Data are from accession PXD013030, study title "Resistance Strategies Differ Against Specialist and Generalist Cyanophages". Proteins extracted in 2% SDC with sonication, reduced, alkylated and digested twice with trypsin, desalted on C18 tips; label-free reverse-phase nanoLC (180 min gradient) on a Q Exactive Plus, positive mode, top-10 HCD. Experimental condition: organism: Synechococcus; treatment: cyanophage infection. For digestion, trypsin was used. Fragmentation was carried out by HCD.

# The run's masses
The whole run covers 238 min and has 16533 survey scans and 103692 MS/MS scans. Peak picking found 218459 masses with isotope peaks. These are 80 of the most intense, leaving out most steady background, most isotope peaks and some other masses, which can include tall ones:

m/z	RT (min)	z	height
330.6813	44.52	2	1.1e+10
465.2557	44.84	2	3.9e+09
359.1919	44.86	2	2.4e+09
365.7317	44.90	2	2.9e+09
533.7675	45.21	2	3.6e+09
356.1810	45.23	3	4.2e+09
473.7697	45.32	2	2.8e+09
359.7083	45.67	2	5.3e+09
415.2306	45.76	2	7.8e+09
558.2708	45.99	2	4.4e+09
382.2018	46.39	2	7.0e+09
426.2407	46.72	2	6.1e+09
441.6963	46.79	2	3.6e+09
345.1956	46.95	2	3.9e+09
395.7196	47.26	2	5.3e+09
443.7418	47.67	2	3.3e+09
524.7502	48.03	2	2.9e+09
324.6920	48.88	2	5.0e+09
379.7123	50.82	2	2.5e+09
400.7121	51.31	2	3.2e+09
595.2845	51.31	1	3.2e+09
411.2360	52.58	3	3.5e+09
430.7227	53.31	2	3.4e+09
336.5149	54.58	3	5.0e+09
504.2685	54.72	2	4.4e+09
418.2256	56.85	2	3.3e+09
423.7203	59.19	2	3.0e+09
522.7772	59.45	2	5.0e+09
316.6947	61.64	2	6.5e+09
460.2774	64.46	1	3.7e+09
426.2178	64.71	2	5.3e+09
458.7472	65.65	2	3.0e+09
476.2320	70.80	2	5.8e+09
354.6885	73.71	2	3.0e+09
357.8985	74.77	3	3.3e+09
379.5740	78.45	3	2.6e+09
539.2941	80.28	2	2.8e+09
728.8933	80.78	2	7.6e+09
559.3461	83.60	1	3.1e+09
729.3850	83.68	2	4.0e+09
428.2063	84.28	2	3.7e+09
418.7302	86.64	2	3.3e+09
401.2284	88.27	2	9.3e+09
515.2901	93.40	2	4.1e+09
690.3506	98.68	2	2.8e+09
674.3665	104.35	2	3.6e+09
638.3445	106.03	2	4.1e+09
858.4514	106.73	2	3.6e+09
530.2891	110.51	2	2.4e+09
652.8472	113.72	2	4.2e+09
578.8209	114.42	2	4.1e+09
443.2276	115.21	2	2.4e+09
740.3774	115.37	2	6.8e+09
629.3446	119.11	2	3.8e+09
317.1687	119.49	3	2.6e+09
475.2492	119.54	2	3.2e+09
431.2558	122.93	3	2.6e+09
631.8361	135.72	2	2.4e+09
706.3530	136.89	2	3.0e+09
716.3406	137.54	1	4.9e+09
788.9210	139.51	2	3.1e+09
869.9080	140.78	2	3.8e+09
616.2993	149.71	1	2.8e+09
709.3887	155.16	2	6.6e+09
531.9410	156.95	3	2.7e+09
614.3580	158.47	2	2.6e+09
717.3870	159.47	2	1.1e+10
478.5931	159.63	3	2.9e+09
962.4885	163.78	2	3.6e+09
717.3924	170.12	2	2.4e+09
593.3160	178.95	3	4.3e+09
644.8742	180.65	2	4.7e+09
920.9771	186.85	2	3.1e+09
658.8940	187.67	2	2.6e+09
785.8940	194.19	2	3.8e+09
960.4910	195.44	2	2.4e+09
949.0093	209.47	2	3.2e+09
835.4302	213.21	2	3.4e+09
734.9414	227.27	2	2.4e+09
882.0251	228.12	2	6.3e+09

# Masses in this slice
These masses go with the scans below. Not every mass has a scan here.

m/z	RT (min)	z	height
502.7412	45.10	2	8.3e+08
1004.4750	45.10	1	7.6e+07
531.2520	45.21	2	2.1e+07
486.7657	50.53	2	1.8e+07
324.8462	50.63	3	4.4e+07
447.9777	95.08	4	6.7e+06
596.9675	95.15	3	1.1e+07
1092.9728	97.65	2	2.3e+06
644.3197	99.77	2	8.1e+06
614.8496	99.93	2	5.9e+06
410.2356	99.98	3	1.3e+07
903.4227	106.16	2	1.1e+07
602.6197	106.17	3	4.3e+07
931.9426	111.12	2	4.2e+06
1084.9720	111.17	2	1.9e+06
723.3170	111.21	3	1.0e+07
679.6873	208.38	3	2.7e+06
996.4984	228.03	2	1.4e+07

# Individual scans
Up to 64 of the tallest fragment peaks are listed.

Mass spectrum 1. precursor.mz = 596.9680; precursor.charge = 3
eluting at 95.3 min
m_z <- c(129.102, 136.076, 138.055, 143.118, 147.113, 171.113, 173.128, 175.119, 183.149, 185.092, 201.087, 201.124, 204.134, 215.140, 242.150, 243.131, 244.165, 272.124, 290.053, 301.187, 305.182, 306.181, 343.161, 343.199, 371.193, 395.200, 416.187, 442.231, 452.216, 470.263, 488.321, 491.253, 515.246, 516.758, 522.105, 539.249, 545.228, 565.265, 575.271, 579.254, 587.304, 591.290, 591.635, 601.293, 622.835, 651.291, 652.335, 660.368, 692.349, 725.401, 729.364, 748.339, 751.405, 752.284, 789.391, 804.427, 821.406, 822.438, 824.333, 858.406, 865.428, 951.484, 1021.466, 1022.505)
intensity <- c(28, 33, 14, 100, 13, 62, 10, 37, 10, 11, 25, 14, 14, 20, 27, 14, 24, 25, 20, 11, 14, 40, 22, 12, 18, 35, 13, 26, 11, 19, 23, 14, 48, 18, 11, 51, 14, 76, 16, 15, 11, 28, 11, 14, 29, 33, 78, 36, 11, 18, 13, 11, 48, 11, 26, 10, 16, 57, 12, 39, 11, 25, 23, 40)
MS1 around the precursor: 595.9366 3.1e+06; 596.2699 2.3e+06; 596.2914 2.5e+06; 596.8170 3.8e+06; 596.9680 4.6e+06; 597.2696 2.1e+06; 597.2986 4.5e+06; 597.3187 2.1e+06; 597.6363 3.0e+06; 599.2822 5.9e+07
Matched peaks: 175.119 -> y1, 488.321 -> y4, 660.368 -> y6, 622.835 -> y11²⁺, 416.187 -> b4, 545.228 -> b5, 565.265 -> b10²⁺, 651.291 -> b12²⁺, 591.290 -> parent-NH3³⁺
Assignment: RGSDEARLEN(+0.98)GDISLR, moderate

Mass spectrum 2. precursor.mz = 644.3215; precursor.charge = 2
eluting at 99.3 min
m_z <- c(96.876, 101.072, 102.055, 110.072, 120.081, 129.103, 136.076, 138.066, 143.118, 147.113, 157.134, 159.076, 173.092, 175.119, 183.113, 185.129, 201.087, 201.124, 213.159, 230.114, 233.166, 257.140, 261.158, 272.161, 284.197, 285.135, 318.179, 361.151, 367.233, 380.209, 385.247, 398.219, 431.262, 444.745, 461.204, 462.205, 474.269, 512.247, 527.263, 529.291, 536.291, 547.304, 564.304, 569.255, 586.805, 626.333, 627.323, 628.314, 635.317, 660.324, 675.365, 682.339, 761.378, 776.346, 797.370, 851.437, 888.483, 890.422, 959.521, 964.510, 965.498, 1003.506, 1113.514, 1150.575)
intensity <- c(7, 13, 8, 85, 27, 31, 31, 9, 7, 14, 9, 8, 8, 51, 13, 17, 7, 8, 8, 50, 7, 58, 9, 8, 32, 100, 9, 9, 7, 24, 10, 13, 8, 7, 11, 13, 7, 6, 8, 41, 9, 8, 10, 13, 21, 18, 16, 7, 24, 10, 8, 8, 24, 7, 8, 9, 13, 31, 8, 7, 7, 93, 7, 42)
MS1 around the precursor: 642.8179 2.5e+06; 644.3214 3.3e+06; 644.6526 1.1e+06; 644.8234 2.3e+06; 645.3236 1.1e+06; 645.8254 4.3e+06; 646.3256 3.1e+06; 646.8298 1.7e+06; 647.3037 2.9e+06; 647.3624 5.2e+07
Matched peaks: 175.119 -> y1, 474.269 -> y4, 761.378 -> y7, 890.422 -> y8, 1003.506 -> y9, 1150.575 -> y10, 285.135 -> b2, 398.219 -> b3, 527.263 -> b4, 628.314 -> b5, 1113.514 -> b10, 380.209 -> b3-H2O, 257.140 -> a2, 635.317 -> parent-H2O²⁺, 157.134 -> internal IA-CO, 159.076 -> internal TG, 185.129 -> internal IA, 233.166 -> internal FL-CO, 261.158 -> internal FL, 102.055 -> imm(E), 110.072 -> imm(H), 120.081 -> imm(F)
Assignment: HFLETGEIADR, very high

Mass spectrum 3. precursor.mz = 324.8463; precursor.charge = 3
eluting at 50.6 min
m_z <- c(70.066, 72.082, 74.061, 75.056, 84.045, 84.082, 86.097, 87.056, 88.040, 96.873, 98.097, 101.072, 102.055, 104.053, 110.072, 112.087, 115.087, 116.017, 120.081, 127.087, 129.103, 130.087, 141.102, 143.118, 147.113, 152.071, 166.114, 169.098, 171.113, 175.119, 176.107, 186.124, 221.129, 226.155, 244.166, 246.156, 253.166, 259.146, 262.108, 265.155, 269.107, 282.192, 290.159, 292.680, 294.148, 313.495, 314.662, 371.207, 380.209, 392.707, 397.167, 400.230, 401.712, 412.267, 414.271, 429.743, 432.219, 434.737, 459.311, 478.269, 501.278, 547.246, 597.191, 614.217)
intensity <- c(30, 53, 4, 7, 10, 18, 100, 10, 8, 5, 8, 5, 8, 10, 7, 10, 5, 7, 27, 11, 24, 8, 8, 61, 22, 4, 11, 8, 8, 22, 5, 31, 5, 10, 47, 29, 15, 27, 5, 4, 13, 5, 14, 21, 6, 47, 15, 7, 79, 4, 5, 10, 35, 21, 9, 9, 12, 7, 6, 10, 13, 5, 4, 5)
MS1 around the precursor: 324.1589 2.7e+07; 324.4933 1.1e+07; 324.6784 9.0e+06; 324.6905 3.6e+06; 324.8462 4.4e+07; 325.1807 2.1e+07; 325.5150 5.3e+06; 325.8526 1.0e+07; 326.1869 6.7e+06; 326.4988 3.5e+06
Matched peaks: 175.119 -> y1, 166.114 -> y2²⁺, 259.146 -> y4²⁺, 380.209 -> y6²⁺, 429.743 -> y7²⁺, 314.662 -> y5-H2O²⁺, 371.207 -> y6-H2O²⁺, 87.056 -> a1, 186.124 -> a2, 72.082 -> imm(V), 84.045 -> imm(E-H2O), 86.097 -> imm(L/I), 102.055 -> imm(E), 112.087 -> imm(R-NH3)
Assignment: NVLEGERR, high

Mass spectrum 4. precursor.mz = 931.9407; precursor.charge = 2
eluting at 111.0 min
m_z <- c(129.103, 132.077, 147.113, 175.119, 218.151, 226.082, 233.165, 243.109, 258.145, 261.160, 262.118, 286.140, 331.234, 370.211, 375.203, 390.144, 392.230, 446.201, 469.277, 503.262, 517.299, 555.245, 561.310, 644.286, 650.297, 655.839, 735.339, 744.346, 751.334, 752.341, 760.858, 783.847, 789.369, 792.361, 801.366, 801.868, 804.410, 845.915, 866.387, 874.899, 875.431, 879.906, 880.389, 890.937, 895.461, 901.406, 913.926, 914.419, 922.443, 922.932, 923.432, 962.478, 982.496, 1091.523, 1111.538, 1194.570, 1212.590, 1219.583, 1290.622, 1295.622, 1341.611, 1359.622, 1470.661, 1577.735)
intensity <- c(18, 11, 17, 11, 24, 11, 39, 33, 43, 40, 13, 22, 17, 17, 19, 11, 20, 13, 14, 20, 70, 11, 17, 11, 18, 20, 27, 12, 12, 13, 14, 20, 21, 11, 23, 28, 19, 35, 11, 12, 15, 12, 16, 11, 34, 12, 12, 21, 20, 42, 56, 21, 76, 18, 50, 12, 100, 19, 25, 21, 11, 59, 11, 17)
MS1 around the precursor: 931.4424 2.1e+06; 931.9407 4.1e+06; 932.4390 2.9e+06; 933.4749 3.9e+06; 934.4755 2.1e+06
Matched peaks: 147.113 -> y1, 561.310 -> y5, 804.410 -> y7, 962.478 -> y9, 1091.523 -> y10, 1219.583 -> y11, 1290.622 -> y12, 760.858 -> y14²⁺, 1577.735 -> y15, 789.369 -> y15²⁺, 845.915 -> y16²⁺, 286.140 -> b2, 644.286 -> b6, 129.103 -> y1-H2O, 752.341 -> y14-NH3²⁺, 555.245 -> b5-H2O, 258.145 -> a2, 922.932 -> parent-H2O²⁺, 923.432 -> parent-NH3²⁺
Assignment: D(+57.02)LGTEAQESAGWGSNRK, low; (+57.02)-DLGTEAQESAGWGSNRK, very low

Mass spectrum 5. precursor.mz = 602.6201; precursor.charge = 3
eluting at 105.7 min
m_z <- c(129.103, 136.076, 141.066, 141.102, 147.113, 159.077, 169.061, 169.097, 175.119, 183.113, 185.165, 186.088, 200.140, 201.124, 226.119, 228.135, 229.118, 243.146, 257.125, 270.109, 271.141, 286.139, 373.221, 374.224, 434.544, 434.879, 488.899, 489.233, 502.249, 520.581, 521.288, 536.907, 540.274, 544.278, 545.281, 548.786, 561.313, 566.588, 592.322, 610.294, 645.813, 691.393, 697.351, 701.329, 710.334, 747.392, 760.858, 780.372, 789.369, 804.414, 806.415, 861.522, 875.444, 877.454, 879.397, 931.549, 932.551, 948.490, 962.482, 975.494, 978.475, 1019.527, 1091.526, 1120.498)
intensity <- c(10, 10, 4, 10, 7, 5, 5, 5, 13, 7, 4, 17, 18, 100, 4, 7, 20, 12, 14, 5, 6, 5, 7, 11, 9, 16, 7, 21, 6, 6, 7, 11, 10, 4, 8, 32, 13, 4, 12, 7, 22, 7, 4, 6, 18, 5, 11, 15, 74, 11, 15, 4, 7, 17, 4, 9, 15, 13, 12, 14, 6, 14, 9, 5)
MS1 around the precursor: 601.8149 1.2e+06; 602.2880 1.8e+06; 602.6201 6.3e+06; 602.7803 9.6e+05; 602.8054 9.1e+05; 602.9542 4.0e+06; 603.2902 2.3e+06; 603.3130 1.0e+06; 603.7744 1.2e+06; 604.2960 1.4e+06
Matched peaks: 147.113 -> y1, 561.313 -> y5, 747.392 -> y6, 804.414 -> y7, 875.444 -> y8, 962.482 -> y9, 1091.526 -> y10, 610.294 -> y11²⁺, 645.813 -> y12²⁺, 710.334 -> y13²⁺, 760.858 -> y14²⁺, 789.369 -> y15²⁺, 229.118 -> b2, 286.139 -> b3, 129.103 -> y1-H2O, 701.329 -> y13-H2O²⁺, 780.372 -> y15-H2O²⁺, 201.124 -> a2, 141.066 -> internal GT-H2O, 159.077 -> internal GT
Assignment: DLGTEAQESAGWGSNRK, very high

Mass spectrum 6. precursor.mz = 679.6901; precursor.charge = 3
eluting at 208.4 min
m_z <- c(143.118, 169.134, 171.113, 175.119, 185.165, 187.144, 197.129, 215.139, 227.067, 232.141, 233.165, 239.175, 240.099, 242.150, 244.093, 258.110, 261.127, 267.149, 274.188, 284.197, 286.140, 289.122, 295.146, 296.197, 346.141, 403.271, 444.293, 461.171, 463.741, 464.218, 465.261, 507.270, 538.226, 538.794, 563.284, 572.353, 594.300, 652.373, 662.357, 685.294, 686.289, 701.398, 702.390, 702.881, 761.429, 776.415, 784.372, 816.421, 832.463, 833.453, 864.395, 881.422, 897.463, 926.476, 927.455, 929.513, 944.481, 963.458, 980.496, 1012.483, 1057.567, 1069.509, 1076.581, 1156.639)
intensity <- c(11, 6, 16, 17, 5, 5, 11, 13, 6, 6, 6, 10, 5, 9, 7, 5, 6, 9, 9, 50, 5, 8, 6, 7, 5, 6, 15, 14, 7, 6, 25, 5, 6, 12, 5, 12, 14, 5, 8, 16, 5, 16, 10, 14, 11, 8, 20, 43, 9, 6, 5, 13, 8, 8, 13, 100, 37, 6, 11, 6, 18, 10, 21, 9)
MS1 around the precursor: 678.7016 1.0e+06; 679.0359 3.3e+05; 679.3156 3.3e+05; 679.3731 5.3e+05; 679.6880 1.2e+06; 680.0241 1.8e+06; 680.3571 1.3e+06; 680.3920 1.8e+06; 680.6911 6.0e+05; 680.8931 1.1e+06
Matched peaks: 175.119 -> y1, 274.188 -> y2, 444.293 -> y4, 572.353 -> y5, 701.398 -> y6, 816.421 -> y7, 944.481 -> y8, 1057.567 -> y9, 1156.639 -> y10, 295.146 -> b2, 538.226 -> b4, 685.294 -> b5, 881.422 -> b7, 980.496 -> b8, 926.476 -> y8-H2O, 927.455 -> y8-NH3, 463.741 -> y8-H2O²⁺, 864.395 -> b7-NH3, 963.458 -> b8-NH3, 267.149 -> a2, 296.197 -> internal PVV
Assignment: FFENFPVVLQDEQGIVR, very high

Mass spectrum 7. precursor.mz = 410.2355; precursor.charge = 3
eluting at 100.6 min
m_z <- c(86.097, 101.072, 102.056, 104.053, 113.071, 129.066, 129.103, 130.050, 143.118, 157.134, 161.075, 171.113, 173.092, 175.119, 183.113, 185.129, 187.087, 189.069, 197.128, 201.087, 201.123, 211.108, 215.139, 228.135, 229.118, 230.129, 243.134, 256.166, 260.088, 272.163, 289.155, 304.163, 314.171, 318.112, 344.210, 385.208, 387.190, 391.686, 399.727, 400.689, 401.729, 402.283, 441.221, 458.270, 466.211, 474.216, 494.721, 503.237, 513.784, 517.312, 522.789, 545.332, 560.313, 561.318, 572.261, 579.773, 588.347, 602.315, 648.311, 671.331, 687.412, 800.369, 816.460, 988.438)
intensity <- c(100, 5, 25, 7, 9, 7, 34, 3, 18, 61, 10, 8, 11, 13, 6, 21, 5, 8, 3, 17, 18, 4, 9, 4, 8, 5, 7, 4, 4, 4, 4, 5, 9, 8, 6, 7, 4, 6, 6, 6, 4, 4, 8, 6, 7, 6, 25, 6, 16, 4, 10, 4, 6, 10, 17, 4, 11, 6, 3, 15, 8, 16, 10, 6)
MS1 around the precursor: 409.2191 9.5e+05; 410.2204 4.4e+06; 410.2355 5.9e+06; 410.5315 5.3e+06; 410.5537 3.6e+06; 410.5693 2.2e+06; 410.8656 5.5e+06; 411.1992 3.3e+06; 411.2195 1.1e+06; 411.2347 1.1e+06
Matched peaks: 175.119 -> y1, 402.283 -> y3, 517.312 -> y4, 588.347 -> y5, 687.412 -> y6, 344.210 -> y6²⁺, 816.460 -> y7, 458.270 -> y8²⁺, 522.789 -> y9²⁺, 185.129 -> b2, 314.171 -> b3, 399.727 -> y7-H2O²⁺, 513.784 -> y9-H2O²⁺, 157.134 -> a2, 143.118 -> internal VA-CO, 171.113 -> internal VA, 201.123 -> internal EV-CO, 211.108 -> internal EV-H2O, 215.139 -> internal LE-CO, 229.118 -> internal EV, 243.134 -> internal LE, 86.097 -> imm(L/I), 102.056 -> imm(E)
Assignment: ALEVEVADKVR, very high
Another precursor seems to contribute: AGLGMEVMHER (3+, m/z 410.53): 129.066 -> b2, 304.163 -> y2, 441.221 -> y3, 572.261 -> y4, 671.331 -> y5, 800.369 -> y6, 988.438 -> y8

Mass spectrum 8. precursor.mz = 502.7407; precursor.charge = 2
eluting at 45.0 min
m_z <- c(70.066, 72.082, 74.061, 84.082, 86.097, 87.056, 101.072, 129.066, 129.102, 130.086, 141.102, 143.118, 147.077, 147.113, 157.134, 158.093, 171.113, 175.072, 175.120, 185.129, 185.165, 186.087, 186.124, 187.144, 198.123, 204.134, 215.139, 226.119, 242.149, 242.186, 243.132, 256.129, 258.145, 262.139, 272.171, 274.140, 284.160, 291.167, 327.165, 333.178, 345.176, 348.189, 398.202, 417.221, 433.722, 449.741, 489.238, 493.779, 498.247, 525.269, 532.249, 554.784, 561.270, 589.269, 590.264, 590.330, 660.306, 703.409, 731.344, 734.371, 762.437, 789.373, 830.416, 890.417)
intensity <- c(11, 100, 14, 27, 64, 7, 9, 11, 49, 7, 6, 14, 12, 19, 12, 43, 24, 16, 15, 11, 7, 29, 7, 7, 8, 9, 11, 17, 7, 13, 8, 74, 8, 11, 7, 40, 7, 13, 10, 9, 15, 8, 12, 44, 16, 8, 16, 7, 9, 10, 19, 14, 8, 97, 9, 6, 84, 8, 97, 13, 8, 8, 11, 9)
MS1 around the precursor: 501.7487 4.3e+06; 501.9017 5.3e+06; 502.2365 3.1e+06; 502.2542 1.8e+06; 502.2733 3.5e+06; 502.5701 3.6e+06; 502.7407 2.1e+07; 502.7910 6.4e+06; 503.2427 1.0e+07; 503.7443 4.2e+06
Matched peaks: 175.120 -> y1, 417.221 -> y4, 532.249 -> y5, 589.269 -> y6, 660.306 -> y7, 731.344 -> y8, 830.416 -> y9, 175.072 -> b2, 274.140 -> b3, 345.176 -> b4, 158.093 -> y1-NH3, 256.129 -> b3-H2O, 327.165 -> b4-H2O, 398.202 -> b5-H2O, 147.077 -> a2, 101.072 -> internal AG-CO, 129.066 -> internal AG, 143.118 -> internal VA-CO, 171.113 -> internal VA, 186.087 -> internal AN, 242.149 -> internal VAA, 258.145 -> internal SVA, 72.082 -> imm(V), 87.056 -> imm(N)
Assignment: SSVAAGDGANR, very high

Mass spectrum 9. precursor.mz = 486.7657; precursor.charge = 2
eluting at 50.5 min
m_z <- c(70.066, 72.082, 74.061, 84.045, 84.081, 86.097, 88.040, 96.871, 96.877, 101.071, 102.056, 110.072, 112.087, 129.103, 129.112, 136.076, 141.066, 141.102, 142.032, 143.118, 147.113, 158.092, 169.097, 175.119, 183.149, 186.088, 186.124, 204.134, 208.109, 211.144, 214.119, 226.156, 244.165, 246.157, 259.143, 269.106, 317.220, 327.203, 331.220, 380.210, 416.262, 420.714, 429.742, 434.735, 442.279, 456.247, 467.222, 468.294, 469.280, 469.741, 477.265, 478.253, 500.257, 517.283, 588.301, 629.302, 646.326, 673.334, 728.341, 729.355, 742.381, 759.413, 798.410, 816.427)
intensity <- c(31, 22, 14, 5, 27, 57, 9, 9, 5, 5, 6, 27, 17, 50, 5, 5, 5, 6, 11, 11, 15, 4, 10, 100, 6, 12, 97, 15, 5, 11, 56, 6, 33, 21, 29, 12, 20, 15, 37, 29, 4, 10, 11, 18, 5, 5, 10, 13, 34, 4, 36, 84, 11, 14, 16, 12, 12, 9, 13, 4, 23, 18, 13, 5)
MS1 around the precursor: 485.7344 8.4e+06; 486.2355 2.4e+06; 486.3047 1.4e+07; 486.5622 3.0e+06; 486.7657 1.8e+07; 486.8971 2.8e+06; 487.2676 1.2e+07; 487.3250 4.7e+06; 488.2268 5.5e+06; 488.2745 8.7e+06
Same neutral mass as scan 3, at another charge and at about the same time. The peaks in common include scan 3's y1, y4²⁺, y6²⁺ and y7²⁺.
Matched peaks: 175.119 -> y1, 331.220 -> y2, 517.283 -> y4, 259.143 -> y4²⁺, 646.326 -> y5, 759.413 -> y6, 380.210 -> y6²⁺, 429.742 -> y7²⁺, 214.119 -> b2, 327.203 -> b3, 456.247 -> b4, 798.410 -> b7, 158.092 -> y1-NH3, 500.257 -> y4-NH3, 629.302 -> y5-NH3, 742.381 -> y6-NH3, 186.124 -> a2, 478.253 -> parent-NH3²⁺, 72.082 -> imm(V), 84.045 -> imm(E-H2O), 86.097 -> imm(L/I), 102.056 -> imm(E), 112.087 -> imm(R-NH3), 129.112 -> imm(R)
Assignment: NVLEGERR, very high

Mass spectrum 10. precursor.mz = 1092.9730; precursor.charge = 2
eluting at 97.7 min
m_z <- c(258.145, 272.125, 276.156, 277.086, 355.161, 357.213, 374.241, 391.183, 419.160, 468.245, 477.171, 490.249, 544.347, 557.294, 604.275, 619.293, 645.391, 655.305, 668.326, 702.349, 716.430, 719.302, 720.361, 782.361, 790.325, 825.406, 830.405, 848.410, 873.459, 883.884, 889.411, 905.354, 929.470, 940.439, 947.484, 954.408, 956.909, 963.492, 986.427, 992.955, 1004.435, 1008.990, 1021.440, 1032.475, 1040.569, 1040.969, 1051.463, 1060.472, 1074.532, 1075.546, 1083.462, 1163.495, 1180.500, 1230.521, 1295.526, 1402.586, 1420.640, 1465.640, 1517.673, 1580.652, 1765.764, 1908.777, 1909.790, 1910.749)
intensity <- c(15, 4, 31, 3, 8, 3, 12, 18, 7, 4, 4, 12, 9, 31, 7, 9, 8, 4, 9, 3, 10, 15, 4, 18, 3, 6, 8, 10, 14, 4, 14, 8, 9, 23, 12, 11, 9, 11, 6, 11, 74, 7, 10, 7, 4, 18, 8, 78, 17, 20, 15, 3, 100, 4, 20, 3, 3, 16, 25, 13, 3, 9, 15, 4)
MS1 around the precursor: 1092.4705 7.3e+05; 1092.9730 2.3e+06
Matched peaks: 276.156 -> y2, 391.183 -> y3, 490.249 -> y4, 619.293 -> y5, 782.361 -> y6, 954.408 -> y8, 1083.462 -> y9, 1180.500 -> y10, 1295.526 -> y11, 1465.640 -> y13, 1580.652 -> y14, 1765.764 -> y16, 956.909 -> y17²⁺, 1021.440 -> y18²⁺, 272.125 -> b3, 419.160 -> b4, 604.275 -> b6, 719.302 -> b7, 889.411 -> b9, 1004.435 -> b10, 1230.521 -> b12, 1402.586 -> b14, 1908.777 -> b18, 258.145 -> y2-H2O, 355.161 -> b4-CH4SO, 655.305 -> b7-CH4SO, 825.406 -> b9-CH4SO, 940.439 -> b10-CH4SO, 986.427 -> b10-H2O, 1060.472 -> parent-CH4SO²⁺, 277.086 -> internal EM(+15.99), 1909.790 -> b18 13C
Assignment: AAEM(+15.99)GKDGIDPEGDYEVDEK with an M+1 precursor, very high

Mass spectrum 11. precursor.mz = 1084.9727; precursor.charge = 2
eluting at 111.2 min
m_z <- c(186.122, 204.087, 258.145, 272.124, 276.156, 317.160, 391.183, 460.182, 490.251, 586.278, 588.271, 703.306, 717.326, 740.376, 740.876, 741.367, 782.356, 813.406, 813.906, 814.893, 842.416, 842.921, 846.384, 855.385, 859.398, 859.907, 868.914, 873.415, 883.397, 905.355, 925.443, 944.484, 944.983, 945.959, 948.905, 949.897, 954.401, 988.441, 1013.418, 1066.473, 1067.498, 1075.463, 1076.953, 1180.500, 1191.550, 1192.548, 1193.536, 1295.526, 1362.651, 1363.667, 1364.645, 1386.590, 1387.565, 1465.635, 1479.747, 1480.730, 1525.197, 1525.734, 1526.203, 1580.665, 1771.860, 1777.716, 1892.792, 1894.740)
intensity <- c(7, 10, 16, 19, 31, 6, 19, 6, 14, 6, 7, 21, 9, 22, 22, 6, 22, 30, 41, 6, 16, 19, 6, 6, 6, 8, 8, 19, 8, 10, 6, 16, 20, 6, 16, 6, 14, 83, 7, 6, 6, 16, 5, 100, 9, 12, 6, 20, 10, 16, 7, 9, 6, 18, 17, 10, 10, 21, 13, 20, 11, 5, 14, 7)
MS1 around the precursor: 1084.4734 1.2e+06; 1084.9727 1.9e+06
Matched peaks: 276.156 -> y2, 391.183 -> y3, 490.251 -> y4, 782.356 -> y6, 954.401 -> y8, 1180.500 -> y10, 1295.526 -> y11, 1465.635 -> y13, 1580.665 -> y14, 883.397 -> y16²⁺, 948.905 -> y17²⁺, 1013.418 -> y18²⁺, 272.124 -> b3, 460.182 -> b5, 588.271 -> b6, 703.306 -> b7, 873.415 -> b9, 988.441 -> b10, 1386.590 -> b14, 1892.792 -> b18, 258.145 -> y2-H2O, 1067.498 -> b11-H2O, 1075.463 -> parent-H2O²⁺, 186.122 -> internal GK
Assignment: AAEMGKDGIDPEGDYEVDEK with an M+1 precursor, very high

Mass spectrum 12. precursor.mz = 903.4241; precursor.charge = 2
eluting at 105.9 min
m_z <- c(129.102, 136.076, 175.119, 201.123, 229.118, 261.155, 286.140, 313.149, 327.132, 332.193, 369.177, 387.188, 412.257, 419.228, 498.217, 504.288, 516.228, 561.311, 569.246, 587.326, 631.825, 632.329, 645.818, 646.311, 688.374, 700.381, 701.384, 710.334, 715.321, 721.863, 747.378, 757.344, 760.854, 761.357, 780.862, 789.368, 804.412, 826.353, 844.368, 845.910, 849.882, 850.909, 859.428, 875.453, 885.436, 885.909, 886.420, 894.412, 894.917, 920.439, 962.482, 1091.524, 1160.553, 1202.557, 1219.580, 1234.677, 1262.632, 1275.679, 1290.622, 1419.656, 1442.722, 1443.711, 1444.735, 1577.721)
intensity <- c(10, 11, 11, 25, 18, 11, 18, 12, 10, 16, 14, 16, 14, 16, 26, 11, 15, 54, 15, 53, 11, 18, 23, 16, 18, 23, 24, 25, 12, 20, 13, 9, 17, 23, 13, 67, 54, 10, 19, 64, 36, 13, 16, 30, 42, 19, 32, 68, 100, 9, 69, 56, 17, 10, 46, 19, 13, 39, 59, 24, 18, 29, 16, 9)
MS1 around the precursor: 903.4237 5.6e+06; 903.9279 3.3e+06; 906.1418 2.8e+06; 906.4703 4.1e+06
Same neutral mass as scan 5, in a different charge state and at about the same time. Shared peaks include that scan's y7, y8, y9, y10, y12²⁺, y13²⁺, y14²⁺ and y15²⁺.
Matched peaks: 504.288 -> y4, 561.311 -> y5, 747.378 -> y6, 804.412 -> y7, 875.453 -> y8, 962.482 -> y9, 1091.524 -> y10, 1219.580 -> y11, 1290.622 -> y12, 645.818 -> y12²⁺, 1419.656 -> y13, 710.334 -> y13²⁺, 760.854 -> y14²⁺, 1577.721 -> y15, 789.368 -> y15²⁺, 845.910 -> y16²⁺, 229.118 -> b2, 286.140 -> b3, 387.188 -> b4, 516.228 -> b5, 715.321 -> b7, 844.368 -> b8, 129.102 -> y1-H2O, 1202.557 -> y11-NH3, 780.862 -> y15-NH3²⁺, 369.177 -> b4-H2O, 498.217 -> b5-H2O, 569.246 -> b6-H2O, 826.353 -> b8-H2O, 201.123 -> a2, 894.412 -> parent-H2O²⁺, 894.917 -> parent-NH3²⁺, 761.357 -> y14²⁺ 13C
Assignment: DLGTEAQESAGWGSNRK, very high

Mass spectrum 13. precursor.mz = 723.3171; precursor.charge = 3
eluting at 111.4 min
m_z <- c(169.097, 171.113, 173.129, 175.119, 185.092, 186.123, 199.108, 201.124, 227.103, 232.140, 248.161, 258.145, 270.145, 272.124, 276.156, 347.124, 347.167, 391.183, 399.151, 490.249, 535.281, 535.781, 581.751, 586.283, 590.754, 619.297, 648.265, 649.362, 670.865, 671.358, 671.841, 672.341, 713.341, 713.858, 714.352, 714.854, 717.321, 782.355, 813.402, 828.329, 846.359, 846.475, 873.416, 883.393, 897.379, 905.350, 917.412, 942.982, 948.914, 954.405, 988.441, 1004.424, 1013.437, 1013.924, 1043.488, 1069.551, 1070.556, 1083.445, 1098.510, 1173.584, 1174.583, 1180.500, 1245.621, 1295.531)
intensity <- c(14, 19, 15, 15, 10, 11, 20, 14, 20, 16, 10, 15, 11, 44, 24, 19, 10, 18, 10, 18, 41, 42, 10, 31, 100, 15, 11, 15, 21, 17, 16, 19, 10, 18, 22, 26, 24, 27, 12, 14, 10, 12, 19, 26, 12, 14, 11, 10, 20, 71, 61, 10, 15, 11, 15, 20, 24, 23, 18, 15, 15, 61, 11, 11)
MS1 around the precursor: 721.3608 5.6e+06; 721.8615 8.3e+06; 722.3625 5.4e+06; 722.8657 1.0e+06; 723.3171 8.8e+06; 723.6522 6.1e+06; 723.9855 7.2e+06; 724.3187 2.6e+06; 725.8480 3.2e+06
Matched peaks: 276.156 -> y2, 391.183 -> y3, 490.249 -> y4, 619.297 -> y5, 782.355 -> y6, 897.379 -> y7, 954.405 -> y8, 1083.445 -> y9, 1180.500 -> y10, 590.754 -> y10²⁺, 1295.531 -> y11, 648.265 -> y11²⁺, 883.393 -> y16²⁺, 948.914 -> y17²⁺, 1013.437 -> y18²⁺, 272.124 -> b3, 873.416 -> b9, 988.441 -> b10, 258.145 -> y2-H2O, 581.751 -> y10-H2O²⁺, 1004.424 -> y18-H2O²⁺, 171.113 -> internal GI, 186.123 -> internal GK, 199.108 -> internal PE-CO, 227.103 -> internal PE, 399.151 -> internal DPEG
Assignment: AAEMGKDGIDPEGDYEVDEK, very high

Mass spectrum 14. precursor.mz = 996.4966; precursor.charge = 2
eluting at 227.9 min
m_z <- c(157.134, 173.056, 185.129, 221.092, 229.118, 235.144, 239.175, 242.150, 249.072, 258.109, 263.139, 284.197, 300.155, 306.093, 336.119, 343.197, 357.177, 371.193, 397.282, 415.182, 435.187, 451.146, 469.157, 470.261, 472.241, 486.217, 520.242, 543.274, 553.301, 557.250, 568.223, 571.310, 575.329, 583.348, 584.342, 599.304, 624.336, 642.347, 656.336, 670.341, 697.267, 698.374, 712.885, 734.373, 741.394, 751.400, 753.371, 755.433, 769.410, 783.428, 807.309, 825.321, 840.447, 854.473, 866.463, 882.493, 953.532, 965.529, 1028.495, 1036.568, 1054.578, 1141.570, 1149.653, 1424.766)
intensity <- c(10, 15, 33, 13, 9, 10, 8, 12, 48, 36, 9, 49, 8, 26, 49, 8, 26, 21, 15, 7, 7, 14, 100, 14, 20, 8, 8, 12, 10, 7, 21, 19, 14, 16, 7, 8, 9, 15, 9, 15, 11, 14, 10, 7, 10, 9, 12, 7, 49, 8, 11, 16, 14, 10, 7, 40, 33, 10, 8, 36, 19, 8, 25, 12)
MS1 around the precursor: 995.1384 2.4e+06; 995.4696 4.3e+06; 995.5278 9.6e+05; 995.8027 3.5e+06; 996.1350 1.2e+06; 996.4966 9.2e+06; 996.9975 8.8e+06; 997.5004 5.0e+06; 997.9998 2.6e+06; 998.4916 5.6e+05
Matched peaks: 249.072 -> y2, 306.093 -> y3, 469.157 -> y4, 568.223 -> y5, 697.267 -> y6, 825.321 -> y7, 185.129 -> b2, 284.197 -> b3, 397.282 -> b4, 583.348 -> b6, 698.374 -> b7, 769.410 -> b8, 882.493 -> b9, 953.532 -> b10, 1054.578 -> b11, 1424.766 -> b14, 451.146 -> y4-H2O, 807.309 -> y7-H2O, 751.400 -> b8-H2O, 1036.568 -> b11-H2O, 1149.653 -> b12-H2O, 157.134 -> a2, 173.056 -> internal GD, 221.092 -> internal YG, 229.118 -> internal EV, 235.144 -> internal VY-CO, 242.150 -> internal IQ, 258.109 -> internal QE, 263.139 -> internal VY, 300.155 -> internal LGE, 336.119 -> internal YGD, 343.197 -> internal TIQ, 357.177 -> internal QEV, 371.193 -> internal IQE, 415.182 -> internal LGED, 435.187 -> internal VYGD, 470.261 -> internal IQEV, 472.241 -> internal TIQE, 520.242 -> internal QEVY
Assignment: ALVLGEDALATIQEVYGDD, very high

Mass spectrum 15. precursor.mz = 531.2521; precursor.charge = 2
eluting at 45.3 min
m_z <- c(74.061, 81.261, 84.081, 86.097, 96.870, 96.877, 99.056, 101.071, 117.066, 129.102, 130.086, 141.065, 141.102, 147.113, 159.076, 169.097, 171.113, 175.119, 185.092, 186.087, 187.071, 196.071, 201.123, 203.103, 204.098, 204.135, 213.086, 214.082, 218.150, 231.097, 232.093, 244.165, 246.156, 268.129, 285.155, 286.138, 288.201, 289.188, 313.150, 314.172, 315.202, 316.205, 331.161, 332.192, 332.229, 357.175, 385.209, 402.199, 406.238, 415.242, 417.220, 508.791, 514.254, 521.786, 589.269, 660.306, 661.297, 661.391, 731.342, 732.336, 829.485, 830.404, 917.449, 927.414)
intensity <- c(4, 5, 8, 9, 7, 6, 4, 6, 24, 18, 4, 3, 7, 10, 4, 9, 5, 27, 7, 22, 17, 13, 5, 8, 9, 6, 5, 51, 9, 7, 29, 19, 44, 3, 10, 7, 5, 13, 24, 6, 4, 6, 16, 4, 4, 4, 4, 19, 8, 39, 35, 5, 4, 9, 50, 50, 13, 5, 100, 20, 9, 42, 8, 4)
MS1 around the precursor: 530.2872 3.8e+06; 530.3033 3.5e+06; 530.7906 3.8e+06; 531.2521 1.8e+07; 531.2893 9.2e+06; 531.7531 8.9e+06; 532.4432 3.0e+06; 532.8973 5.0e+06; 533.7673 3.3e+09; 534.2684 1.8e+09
Compared with scan 8, the neutral mass is about 57.02 Da heavier. The peaks in common include scan 8's y1, y4, y6, y7, y8 and y9. Shifted by that mass: that scan's b2 to 232.093, b3 to 331.161, b4 to 402.199.
Matched peaks: 175.119 -> y1, 417.220 -> y4, 589.269 -> y6, 660.306 -> y7, 731.342 -> y8, 830.404 -> y9, 917.449 -> y10, 232.093 -> b2, 331.161 -> b3, 402.199 -> b4, 214.082 -> b2-H2O, 313.150 -> b3-H2O, 117.066 -> a1, 204.098 -> a2, 171.113 -> internal VA, 186.087 -> internal AN
Assignment: (+57.02)-SSVAAGDGANR, high

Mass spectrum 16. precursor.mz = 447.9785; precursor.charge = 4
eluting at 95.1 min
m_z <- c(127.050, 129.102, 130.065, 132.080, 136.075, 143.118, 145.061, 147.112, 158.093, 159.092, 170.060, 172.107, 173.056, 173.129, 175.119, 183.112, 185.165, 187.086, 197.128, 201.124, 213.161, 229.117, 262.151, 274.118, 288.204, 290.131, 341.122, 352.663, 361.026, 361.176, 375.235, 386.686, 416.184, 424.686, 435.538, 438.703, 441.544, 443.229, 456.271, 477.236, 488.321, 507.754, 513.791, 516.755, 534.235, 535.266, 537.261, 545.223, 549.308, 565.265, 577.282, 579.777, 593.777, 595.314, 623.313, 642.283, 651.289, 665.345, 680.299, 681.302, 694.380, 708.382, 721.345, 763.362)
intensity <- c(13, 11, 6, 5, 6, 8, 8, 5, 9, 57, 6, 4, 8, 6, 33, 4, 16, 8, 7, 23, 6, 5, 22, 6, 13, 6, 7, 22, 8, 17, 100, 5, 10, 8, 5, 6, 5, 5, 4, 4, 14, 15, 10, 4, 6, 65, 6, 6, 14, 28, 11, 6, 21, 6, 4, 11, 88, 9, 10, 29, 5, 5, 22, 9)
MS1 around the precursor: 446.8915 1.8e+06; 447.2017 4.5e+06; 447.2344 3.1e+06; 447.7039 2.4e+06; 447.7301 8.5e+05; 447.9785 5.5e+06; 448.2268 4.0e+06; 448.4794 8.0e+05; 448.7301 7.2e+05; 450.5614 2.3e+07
Matched peaks: 175.119 -> y1, 288.204 -> y2, 375.235 -> y3, 488.321 -> y4, 416.184 -> b4, 545.223 -> b5, 386.686 -> b7²⁺, 443.229 -> b8²⁺, 507.754 -> b9²⁺, 565.265 -> b10²⁺, 593.777 -> b11²⁺, 651.289 -> b12²⁺, 158.093 -> y1-NH3, 642.283 -> b12-H2O²⁺
Assignment: RGSDEARLEN(+0.98)GDISLR, very high

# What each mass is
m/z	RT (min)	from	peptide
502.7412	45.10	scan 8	SSVAAGDGANR
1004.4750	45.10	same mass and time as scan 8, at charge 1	SSVAAGDGANR
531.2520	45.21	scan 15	(+57.02)-SSVAAGDGANR
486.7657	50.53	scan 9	NVLEGERR
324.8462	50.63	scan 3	NVLEGERR
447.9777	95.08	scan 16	RGSDEARLEN(+0.98)GDISLR
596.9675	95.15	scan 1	RGSDEARLEN(+0.98)GDISLR (uncertain)
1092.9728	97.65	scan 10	AAEM(+15.99)GKDGIDPEGDYEVDEK with an M+1 precursor
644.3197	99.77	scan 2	HFLETGEIADR
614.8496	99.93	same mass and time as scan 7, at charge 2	ALEVEVADKVR
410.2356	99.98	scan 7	ALEVEVADKVR
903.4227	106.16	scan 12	DLGTEAQESAGWGSNRK
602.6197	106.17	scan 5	DLGTEAQESAGWGSNRK
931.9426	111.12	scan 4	D(+57.02)LGTEAQESAGWGSNRK (site uncertain)
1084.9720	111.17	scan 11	AAEMGKDGIDPEGDYEVDEK with an M+1 precursor
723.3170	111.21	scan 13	AAEMGKDGIDPEGDYEVDEK
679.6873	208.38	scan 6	FFENFPVVLQDEQGIVR
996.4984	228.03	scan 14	ALVLGEDALATIQEVYGDD